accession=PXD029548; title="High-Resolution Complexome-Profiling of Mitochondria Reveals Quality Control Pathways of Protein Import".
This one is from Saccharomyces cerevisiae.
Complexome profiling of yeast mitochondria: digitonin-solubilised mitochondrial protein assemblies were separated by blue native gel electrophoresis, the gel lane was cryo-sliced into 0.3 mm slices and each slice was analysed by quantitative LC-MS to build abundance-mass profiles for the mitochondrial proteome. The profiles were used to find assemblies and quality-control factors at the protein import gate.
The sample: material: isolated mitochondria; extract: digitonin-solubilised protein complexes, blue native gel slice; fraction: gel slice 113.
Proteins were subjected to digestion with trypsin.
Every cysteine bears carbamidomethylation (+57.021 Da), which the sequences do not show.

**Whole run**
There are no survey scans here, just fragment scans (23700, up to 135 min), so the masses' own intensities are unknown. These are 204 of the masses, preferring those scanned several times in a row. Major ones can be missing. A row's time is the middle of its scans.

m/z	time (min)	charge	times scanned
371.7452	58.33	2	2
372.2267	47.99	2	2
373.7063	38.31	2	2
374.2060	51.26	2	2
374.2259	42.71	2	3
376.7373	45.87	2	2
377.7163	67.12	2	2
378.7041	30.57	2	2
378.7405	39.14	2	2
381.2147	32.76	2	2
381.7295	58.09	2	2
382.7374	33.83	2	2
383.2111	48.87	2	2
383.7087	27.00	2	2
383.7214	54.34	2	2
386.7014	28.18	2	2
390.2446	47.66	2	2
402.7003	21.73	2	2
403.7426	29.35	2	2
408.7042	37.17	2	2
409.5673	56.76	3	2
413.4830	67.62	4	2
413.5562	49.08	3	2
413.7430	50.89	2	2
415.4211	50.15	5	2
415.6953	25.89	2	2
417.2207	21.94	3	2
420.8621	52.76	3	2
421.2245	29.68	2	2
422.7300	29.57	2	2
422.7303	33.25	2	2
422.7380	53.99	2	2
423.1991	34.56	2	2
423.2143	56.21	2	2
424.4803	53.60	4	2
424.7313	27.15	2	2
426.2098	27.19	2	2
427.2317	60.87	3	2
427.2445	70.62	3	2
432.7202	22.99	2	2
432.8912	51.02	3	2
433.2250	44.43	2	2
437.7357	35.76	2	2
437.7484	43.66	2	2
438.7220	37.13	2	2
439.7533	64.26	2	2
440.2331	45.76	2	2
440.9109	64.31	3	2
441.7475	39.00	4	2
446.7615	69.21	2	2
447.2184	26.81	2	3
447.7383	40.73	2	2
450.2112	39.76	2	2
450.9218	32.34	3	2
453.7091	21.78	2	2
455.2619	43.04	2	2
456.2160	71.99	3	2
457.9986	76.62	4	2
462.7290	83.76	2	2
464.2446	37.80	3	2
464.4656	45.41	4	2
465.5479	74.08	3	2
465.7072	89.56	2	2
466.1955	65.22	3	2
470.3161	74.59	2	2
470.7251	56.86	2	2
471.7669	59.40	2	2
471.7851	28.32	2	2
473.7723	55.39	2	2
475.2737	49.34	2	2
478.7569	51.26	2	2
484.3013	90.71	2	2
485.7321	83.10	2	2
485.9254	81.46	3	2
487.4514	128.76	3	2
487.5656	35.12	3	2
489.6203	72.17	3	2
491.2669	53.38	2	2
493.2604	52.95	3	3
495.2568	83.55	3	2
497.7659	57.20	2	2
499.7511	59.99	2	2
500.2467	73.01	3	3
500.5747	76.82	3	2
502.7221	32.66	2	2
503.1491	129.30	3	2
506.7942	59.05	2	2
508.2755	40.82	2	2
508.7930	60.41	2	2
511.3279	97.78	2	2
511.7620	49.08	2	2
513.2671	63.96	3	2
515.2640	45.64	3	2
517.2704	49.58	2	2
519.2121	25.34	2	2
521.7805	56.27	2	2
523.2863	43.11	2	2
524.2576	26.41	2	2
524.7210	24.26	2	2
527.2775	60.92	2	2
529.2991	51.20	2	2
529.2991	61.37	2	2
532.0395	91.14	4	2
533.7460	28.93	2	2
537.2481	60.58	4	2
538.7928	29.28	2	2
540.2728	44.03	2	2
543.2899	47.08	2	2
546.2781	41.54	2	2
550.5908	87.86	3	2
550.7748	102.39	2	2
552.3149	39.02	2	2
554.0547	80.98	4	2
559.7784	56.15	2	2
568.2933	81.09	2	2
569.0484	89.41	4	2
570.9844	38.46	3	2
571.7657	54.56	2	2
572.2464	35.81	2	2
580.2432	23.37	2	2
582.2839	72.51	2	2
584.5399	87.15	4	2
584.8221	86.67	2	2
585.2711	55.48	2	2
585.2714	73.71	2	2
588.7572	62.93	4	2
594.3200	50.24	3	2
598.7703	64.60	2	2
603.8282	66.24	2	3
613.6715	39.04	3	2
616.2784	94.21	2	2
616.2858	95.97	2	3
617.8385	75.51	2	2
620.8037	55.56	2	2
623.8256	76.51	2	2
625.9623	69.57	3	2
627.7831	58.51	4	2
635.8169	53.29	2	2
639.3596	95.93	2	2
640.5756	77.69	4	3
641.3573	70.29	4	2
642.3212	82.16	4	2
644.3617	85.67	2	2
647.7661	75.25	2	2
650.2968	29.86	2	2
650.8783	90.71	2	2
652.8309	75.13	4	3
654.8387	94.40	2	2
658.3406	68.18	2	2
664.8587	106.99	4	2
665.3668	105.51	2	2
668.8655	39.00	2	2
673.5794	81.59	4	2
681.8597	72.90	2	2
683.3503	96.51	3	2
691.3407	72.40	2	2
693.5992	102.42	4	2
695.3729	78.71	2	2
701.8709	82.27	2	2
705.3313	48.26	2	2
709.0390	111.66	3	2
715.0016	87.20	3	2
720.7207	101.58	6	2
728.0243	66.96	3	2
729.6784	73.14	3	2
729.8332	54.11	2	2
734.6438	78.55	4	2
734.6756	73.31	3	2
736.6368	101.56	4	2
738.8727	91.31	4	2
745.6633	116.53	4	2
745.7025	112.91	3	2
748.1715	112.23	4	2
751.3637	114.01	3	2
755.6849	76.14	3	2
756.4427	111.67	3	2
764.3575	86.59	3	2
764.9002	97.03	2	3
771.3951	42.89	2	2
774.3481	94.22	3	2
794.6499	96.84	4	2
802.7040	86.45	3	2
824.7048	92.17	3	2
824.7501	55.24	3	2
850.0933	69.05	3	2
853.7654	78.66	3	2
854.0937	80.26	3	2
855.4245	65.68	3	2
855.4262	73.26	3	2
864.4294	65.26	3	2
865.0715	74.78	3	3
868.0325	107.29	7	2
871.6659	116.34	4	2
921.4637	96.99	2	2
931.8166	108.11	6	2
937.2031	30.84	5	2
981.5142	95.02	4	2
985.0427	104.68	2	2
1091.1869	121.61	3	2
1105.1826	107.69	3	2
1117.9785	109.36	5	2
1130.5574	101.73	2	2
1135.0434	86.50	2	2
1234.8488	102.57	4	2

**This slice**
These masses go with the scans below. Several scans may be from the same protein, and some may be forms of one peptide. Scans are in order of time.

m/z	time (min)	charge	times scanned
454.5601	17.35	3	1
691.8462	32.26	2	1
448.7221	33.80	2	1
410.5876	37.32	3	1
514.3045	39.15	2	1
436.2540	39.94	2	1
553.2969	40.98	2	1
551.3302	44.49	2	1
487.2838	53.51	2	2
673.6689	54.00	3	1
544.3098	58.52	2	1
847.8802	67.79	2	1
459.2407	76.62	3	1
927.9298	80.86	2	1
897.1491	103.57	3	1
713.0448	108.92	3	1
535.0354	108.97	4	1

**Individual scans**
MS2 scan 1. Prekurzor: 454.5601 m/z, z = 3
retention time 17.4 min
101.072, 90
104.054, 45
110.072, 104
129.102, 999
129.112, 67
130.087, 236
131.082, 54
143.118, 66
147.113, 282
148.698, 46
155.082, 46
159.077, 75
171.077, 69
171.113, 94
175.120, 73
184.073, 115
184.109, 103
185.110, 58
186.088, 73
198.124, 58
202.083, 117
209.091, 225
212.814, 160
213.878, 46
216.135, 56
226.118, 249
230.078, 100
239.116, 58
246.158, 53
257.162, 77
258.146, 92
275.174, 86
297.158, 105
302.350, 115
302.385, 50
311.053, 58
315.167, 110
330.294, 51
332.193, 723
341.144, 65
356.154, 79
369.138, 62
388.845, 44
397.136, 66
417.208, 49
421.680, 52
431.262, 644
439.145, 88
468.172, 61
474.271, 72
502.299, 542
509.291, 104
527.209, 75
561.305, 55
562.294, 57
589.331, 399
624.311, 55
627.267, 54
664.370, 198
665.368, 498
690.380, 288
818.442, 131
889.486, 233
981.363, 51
Possible peptides: {"NDDKAQTSAVGQK": "99%"}
Source protein: Small ribosomal subunit protein uS10m (RSM10, Q03201)
Ions assigned: 147.113 y(1); 275.174 y(2); 332.193 y(3); 431.262 y(4); 216.135 y(4)²⁺; 502.299 y(5); 589.331 y(6); 690.380 y(7); 818.442 y(8); 889.486 y(9); 509.291 y(10)²⁺; 624.311 y(12)²⁺; 230.078 b(2); 129.102 y(1)-H2O; 130.087 y(1)-NH3; 257.162 y(2)-H2O; 258.146 y(2)-NH3; 315.167 y(3)-NH3; 527.209 b(5)-NH3; 421.680 b(8)-H2O²⁺; 202.083 a(2); 131.082 internal SA-CO; 143.118 internal AV-CO; 159.077 internal SA; 171.113 internal AV; 186.088 internal GQ; 101.072 immonium Q

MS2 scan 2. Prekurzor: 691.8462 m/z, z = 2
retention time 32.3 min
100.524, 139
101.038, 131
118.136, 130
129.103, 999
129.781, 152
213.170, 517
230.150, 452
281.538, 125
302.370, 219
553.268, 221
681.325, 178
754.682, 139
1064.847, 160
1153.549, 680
Possible peptides: {"TKTEELQTSSMK": "90%"}
Source protein: Import motor subunit, mitochondrial (SSC1, P0CS90)
Ions assigned: 553.268 y(5); 681.325 y(6); 1153.549 y(10); 230.150 b(2); 129.103 y(1)-H2O

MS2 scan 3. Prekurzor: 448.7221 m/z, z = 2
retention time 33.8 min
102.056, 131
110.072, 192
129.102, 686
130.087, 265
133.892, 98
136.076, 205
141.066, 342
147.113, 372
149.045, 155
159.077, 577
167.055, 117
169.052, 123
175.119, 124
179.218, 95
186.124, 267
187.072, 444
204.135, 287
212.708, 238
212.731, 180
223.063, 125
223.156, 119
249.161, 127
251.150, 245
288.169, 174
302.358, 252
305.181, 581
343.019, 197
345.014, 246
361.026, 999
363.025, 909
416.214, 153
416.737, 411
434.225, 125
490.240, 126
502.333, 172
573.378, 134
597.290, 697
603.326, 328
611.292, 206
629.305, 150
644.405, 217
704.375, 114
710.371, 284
Possible peptides: {"GEIYETGK": "99%"}
Source protein: Acyl-CoA desaturase 1 (OLE1, P21147)
Ions assigned: 147.113 y(1); 204.135 y(2); 305.181 y(3); 434.225 y(4); 597.290 y(5); 710.371 y(6); 187.072 b(2); 129.102 y(1)-H2O; 130.087 y(1)-NH3; 186.124 y(2)-H2O; 416.214 y(4)-H2O; 159.077 a(2); 102.056 immonium E; 136.076 immonium Y

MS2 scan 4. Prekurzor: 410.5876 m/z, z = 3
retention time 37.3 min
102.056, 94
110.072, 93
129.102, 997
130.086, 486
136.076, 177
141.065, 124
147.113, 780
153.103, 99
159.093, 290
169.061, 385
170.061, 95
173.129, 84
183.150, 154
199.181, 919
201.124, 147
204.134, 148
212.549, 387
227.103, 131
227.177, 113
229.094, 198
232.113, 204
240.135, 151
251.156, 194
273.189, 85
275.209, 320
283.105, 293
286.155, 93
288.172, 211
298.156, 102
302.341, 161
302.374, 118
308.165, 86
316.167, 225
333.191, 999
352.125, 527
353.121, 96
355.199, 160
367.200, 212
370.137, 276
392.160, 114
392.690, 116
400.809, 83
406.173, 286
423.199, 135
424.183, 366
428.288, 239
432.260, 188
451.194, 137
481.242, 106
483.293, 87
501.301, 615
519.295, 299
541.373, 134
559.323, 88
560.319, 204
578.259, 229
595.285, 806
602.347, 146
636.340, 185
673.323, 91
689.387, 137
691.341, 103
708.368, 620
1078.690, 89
Possible peptides: {"KVLSLSTPEKK": "99%"}
Source protein: Tryptophan--tRNA ligase, mitochondrial (MSW1, P04803)
Ions assigned: 147.113 y(1); 275.209 y(2); 501.301 y(4); 251.156 y(4)²⁺; 602.347 y(5); 689.387 y(6); 428.288 b(4); 541.373 b(5); 129.102 y(1)-H2O; 130.086 y(1)-NH3; 483.293 y(4)-H2O; 102.056 immonium E
Apparently also in the isolation window: LLNNYGK, 2+, precursor 411.23. Ions: 204.134 y(2); 227.177 b(2); 367.200 y(3); 481.242 y(4); 595.285 y(5); 708.368 y(6)

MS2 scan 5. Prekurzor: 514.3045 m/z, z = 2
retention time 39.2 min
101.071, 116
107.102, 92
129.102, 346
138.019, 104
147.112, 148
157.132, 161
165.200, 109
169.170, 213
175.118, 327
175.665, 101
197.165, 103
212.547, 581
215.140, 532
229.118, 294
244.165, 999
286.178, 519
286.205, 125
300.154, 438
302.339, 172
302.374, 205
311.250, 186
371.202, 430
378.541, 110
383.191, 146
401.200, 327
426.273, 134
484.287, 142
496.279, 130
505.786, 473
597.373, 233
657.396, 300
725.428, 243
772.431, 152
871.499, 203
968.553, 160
Possible peptides: {"RVDIIQQR": "99%"}
Source protein: Vacuolar transporter chaperone complex subunit 2 (VTC2, P43585)
Ions assigned: 175.118 y(1); 657.396 y(5); 772.431 y(6); 871.499 y(7); 371.202 b(3); 484.287 b(4); 597.373 b(5); 725.428 b(6); 505.786 precursor-NH3²⁺; 101.071 immonium Q

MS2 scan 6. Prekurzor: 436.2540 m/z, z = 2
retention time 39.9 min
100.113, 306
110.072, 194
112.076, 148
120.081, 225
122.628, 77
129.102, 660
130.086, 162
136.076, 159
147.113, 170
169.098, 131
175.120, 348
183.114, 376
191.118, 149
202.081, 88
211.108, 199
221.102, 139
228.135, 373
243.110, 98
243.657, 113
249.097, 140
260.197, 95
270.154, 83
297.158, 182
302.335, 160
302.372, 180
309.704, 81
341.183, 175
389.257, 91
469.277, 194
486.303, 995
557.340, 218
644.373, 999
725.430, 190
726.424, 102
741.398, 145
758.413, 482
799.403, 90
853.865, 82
Possible peptides: {"LNSAPTLR": "99%"}
Source protein: Vacuolar transporter chaperone complex subunit 2 (VTC2, P43585)
Ions assigned: 175.120 y(1); 389.257 y(3); 486.303 y(4); 243.657 y(4)²⁺; 557.340 y(5); 644.373 y(6); 758.413 y(7); 228.135 b(2); 469.277 y(4)-NH3; 741.398 y(7)-NH3; 211.108 b(2)-NH3; 297.158 b(3)-H2O; 169.098 internal AP; 202.081 internal NS

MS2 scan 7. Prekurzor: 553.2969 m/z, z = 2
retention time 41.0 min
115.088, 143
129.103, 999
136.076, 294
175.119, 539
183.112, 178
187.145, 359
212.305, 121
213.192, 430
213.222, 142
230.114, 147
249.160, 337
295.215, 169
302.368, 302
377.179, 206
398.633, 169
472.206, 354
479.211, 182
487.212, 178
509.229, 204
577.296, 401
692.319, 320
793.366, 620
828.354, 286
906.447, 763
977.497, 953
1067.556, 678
Possible peptides: {"KALTDSISDR": "99%"}
Source protein: Tryptophan--tRNA ligase, mitochondrial (MSW1, P04803)
Ions assigned: 175.119 y(1); 377.179 y(3); 577.296 y(5); 692.319 y(6); 793.366 y(7); 906.447 y(8); 977.497 y(9); 183.112 b(2)-NH3; 295.215 b(3)-H2O

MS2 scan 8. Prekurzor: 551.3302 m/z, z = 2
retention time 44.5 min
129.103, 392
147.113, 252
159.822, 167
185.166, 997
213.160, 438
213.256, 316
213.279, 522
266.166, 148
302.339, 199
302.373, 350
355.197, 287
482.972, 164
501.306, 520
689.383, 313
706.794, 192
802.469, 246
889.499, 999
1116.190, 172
Relative to scan 4, the neutral mass is about 128.10 Da lighter. The peaks in common include that scan's y(1), y(4) and y(6).
Possible peptides: {"VLSLSTPEKK": "99%"}
Source protein: Tryptophan--tRNA ligase, mitochondrial (MSW1, P04803)
Ions assigned: 147.113 y(1); 501.306 y(4); 689.383 y(6); 802.469 y(7); 889.499 y(8); 213.160 b(2); 129.103 y(1)-H2O; 185.166 a(2); 355.197 internal PEK

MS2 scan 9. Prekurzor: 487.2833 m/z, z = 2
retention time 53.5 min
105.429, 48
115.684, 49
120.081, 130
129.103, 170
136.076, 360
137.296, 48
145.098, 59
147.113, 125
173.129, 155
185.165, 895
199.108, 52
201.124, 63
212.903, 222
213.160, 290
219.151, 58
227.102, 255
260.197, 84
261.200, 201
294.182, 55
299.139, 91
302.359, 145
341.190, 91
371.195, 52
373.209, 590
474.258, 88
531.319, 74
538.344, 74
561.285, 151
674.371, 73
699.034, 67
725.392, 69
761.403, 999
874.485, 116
Relative to scan 8, this peptide measures about 128.09 Da lighter. The peaks in common include that scan's b(2) and y(1). Shifted by that mass: that scan's y(4) to 373.209 (y(3) here), y(6) to 561.285 (y(5) here), y(7) to 674.371 (y(6) here), y(8) to 761.403 (y(7) here).
Possible peptides: {"VLSLSTPEK": "99%"}
Source protein: Tryptophan--tRNA ligase, mitochondrial (MSW1, P04803)
Ions assigned: 147.113 y(1); 373.209 y(3); 474.258 y(4); 561.285 y(5); 674.371 y(6); 761.403 y(7); 874.485 y(8); 213.160 b(2); 129.103 y(1)-H2O; 185.165 a(2); 173.129 internal LS-CO; 199.108 internal TP; 201.124 internal LS; 227.102 internal PE

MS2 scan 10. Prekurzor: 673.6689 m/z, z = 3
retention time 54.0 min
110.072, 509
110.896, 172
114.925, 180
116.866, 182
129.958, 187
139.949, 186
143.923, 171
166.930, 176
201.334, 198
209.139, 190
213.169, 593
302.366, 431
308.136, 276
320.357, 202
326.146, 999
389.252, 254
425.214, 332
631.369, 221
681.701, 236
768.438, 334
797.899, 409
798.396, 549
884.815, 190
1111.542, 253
Possible peptides: {"STHVPVGDDQSQHLELTR": "90%"}
Source protein: Tryptophan--tRNA ligase, mitochondrial (MSW1, P04803)
Ions assigned: 389.252 y(3); 631.369 y(5); 768.438 y(6); 797.899 y(14)²⁺; 326.146 b(3); 425.214 b(4); 308.136 b(3)-H2O; 110.072 immonium H; 798.396 y(14)²⁺+i

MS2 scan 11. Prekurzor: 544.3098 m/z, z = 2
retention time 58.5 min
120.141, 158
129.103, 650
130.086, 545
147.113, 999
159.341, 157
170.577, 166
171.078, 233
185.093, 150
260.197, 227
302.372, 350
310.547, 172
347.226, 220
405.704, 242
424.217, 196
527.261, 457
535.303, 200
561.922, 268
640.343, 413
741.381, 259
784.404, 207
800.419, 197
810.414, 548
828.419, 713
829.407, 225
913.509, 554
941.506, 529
Possible peptides: {"[Formyl]-VRDQITSLK": "85%"}
Source protein: Import motor subunit, mitochondrial (SSC1, P0CS90)
Ions assigned: 147.113 y(1); 260.197 y(2); 347.226 y(3); 527.261 b(4); 640.343 b(5); 741.381 b(6); 828.419 b(7); 941.506 b(8); 129.103 y(1)-H2O; 130.086 y(1)-NH3; 810.414 b(7)-H2O; 405.704 b(7)-H2O²⁺; 913.509 a(8); 535.303 precursor-H2O²⁺

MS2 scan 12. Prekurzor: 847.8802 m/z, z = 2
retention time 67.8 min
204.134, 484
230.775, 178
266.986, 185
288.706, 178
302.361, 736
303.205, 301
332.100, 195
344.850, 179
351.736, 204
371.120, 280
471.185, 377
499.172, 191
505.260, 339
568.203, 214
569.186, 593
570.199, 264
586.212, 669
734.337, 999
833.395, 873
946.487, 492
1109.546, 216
Possible peptides: {"[Gln->pyro-Glu]-QSTNGDYLVNDSDVGK": "99%"}
Source protein: Tryptophan--tRNA ligase, mitochondrial (MSW1, P04803)
Ions assigned: 204.134 y(2); 303.205 y(3); 505.260 y(5); 734.337 y(7); 833.395 y(8); 946.487 y(9); 1109.546 y(10); 471.185 b(5); 586.212 b(6); 568.203 b(6)-H2O; 569.186 b(6)-NH3

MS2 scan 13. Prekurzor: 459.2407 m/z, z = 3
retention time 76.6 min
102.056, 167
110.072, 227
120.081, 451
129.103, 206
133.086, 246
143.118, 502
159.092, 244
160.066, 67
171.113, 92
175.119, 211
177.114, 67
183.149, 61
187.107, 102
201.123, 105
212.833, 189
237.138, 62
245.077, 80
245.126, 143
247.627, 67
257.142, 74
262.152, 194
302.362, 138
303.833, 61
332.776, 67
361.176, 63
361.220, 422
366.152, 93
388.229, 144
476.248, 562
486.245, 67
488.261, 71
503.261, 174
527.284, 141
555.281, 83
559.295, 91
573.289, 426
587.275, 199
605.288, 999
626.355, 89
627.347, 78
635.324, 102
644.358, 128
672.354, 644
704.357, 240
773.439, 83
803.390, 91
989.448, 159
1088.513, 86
Possible peptides: {"KSIEDVVEDVSR": "99%"}
Source protein: Tryptophan--tRNA ligase, mitochondrial (MSW1, P04803)
Ions assigned: 175.119 y(1); 262.152 y(2); 361.220 y(3); 476.248 y(4); 605.288 y(5); 704.357 y(6); 573.289 b(5); 672.354 b(6); 245.126 y(2)-NH3; 587.275 y(5)-H2O; 555.281 b(5)-H2O; 644.358 a(6); 187.107 internal VS; 201.123 internal SI; 245.077 internal ED; 102.056 immonium E

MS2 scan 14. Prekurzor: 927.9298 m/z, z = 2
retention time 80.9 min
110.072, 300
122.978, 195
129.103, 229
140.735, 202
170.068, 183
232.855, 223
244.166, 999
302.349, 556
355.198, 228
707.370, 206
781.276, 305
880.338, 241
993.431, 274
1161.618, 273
Possible peptides: {"[Formyl]-SDPNHDSVIFLNDEPK": "30%", "S[Formyl]DPNHDSVIFLNDEPK": "5%"}
These differ only in where the modification sits.
Source protein: Tryptophan--tRNA ligase, mitochondrial (MSW1, P04803), if the peptide is right
Ions assigned (first sequence): 244.166 y(2); 1161.618 y(10); 781.276 b(7); 880.338 b(8); 993.431 b(9); 129.103 y(1)-H2O; 355.198 y(3)-H2O; 110.072 immonium H

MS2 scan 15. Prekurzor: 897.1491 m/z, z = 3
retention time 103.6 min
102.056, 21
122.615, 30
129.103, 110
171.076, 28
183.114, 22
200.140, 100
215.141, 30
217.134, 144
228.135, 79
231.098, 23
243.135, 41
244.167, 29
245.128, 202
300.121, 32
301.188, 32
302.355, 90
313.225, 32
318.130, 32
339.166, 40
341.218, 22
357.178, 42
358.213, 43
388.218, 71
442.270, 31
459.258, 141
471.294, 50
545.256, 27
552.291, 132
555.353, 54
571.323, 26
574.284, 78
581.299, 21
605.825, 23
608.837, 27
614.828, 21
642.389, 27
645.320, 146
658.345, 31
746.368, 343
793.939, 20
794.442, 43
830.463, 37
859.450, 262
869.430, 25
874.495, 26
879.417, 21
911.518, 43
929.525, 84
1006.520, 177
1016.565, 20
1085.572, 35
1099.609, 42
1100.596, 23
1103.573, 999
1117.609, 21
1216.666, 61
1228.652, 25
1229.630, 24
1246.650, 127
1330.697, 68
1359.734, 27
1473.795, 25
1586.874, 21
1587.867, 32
Possible peptides: {"AKIELSSTVSTEINLPFITADASGPK": "99%"}
Source protein: Import motor subunit, mitochondrial (SSC1, P0CS90)
Ions assigned: 244.167 y(2); 301.188 y(3); 388.218 y(4); 459.258 y(5); 574.284 y(6); 645.320 y(7); 746.368 y(8); 859.450 y(9); 1006.520 y(10); 1103.573 y(11); 552.291 y(11)²⁺; 1216.666 y(12); 608.837 y(12)²⁺; 1330.697 y(13); 200.140 b(2); 313.225 b(3); 442.270 b(4); 555.353 b(5); 642.389 b(6); 830.463 b(8); 929.525 b(9); 1016.565 b(10); 1117.609 b(11); 1246.650 b(12); 1359.734 b(13); 1473.795 b(14); 1586.874 b(15); 793.939 b(15)²⁺; 129.103 y(1)-H2O; 1085.572 y(11)-H2O; 183.114 b(2)-NH3; 911.518 b(9)-H2O; 1099.609 b(11)-H2O; 1100.596 b(11)-NH3; 1228.652 b(12)-H2O; 1229.630 b(12)-NH3; 614.828 b(12)-H2O²⁺; 215.141 internal IT; 217.134 internal PF-CO; 228.135 internal IN; 231.098 internal TE; 243.135 internal IE; 245.128 internal PF; 300.121 internal STE-H2O; 318.130 internal STE; 339.166 internal EIN-H2O; 341.218 internal INL; 357.178 internal EIN; 358.213 internal LPF; 102.056 immonium E; 1587.867 b(15)+i

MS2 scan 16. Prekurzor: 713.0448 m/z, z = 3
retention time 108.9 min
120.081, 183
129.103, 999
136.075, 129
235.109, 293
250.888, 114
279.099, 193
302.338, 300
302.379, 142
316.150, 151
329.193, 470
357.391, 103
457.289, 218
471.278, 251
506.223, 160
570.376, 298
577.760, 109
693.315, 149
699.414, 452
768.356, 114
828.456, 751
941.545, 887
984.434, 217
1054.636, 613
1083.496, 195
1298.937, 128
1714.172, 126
Possible peptides: {"DFKDYVSEVIIEELKGPR": "99%"}
Source protein: Tryptophan--tRNA ligase, mitochondrial (MSW1, P04803)
Ions assigned: 329.193 y(3); 457.289 y(4); 570.376 y(5); 699.414 y(6); 828.456 y(7); 941.545 y(8); 471.278 y(8)²⁺; 1054.636 y(9); 506.223 b(4); 768.356 b(6); 984.434 b(8); 1083.496 b(9); 235.109 a(2); 279.099 internal DY; 316.150 internal VSE; 120.081 immonium F; 136.075 immonium Y

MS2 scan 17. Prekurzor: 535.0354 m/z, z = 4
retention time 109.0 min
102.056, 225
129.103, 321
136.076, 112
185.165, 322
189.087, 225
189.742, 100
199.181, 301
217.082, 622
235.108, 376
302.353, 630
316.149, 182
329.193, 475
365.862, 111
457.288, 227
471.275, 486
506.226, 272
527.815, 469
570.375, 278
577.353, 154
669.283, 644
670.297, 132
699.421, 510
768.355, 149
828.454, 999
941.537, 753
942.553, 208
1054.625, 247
The same neutral mass as scan 16, at another charge and at about the same time. Recurring here: scan 16's y(3), y(4), y(5), y(6), y(7), y(8), y(8)²⁺ and y(9).
Possible peptides: {"DFKDYVSEVIIEELKGPR": "99%"}
Source protein: Tryptophan--tRNA ligase, mitochondrial (MSW1, P04803)
Ions assigned: 329.193 y(3); 457.288 y(4); 570.375 y(5); 699.421 y(6); 828.454 y(7); 941.537 y(8); 471.275 y(8)²⁺; 1054.625 y(9); 527.815 y(9)²⁺; 577.353 y(10)²⁺; 506.226 b(4); 669.283 b(5); 768.355 b(6); 235.108 a(2); 189.087 internal SE-CO; 217.082 internal SE; 316.149 internal VSE; 102.056 immonium E; 136.076 immonium Y

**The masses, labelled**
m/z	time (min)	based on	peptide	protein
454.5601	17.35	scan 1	NDDKAQTSAVGQK	RSM10
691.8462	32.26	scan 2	TKTEELQTSSMK	SSC1
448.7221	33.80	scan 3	GEIYETGK	OLE1
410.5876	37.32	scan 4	KVLSLSTPEKK	MSW1
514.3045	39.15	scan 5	RVDIIQQR	VTC2
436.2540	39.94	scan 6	LNSAPTLR	VTC2
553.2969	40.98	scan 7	KALTDSISDR	MSW1
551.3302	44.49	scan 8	VLSLSTPEKK	MSW1
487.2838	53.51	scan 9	VLSLSTPEK	MSW1
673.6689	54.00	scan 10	STHVPVGDDQSQHLELTR	MSW1
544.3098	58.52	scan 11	[Formyl]-VRDQITSLK	SSC1
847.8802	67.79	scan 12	[Gln->pyro-Glu]-QSTNGDYLVNDSDVGK	MSW1
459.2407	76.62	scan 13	KSIEDVVEDVSR	MSW1
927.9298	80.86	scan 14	[Formyl]-SDPNHDSVIFLNDEPK (only a guess)	MSW1, if the peptide is right
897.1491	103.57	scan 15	AKIELSSTVSTEINLPFITADASGPK	SSC1
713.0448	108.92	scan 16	DFKDYVSEVIIEELKGPR	MSW1
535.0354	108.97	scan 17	DFKDYVSEVIIEELKGPR	MSW1

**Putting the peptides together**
- Scans 2, 11 and 15: 3 peptides of Import motor subunit, mitochondrial (SSC1, P0CS90). These scans cover residues 292-317, 588-596 and 615-626 of its 654 residues.
- Scans 4, 7, 8, 9, 10, 12, 13, 16 and 17: 8 peptides of Tryptophan--tRNA ligase, mitochondrial (MSW1, P04803). These scans cover residues 154-169, 190-207, 234-244, 271-280, 304-315 and 321-338 of its 379 residues. Scan 14 may belong here too.
- Scans 5 and 6: 2 peptides of Vacuolar transporter chaperone complex subunit 2 (VTC2, P43585). These scans cover residues 298-305 and 750-757 of its 828 residues.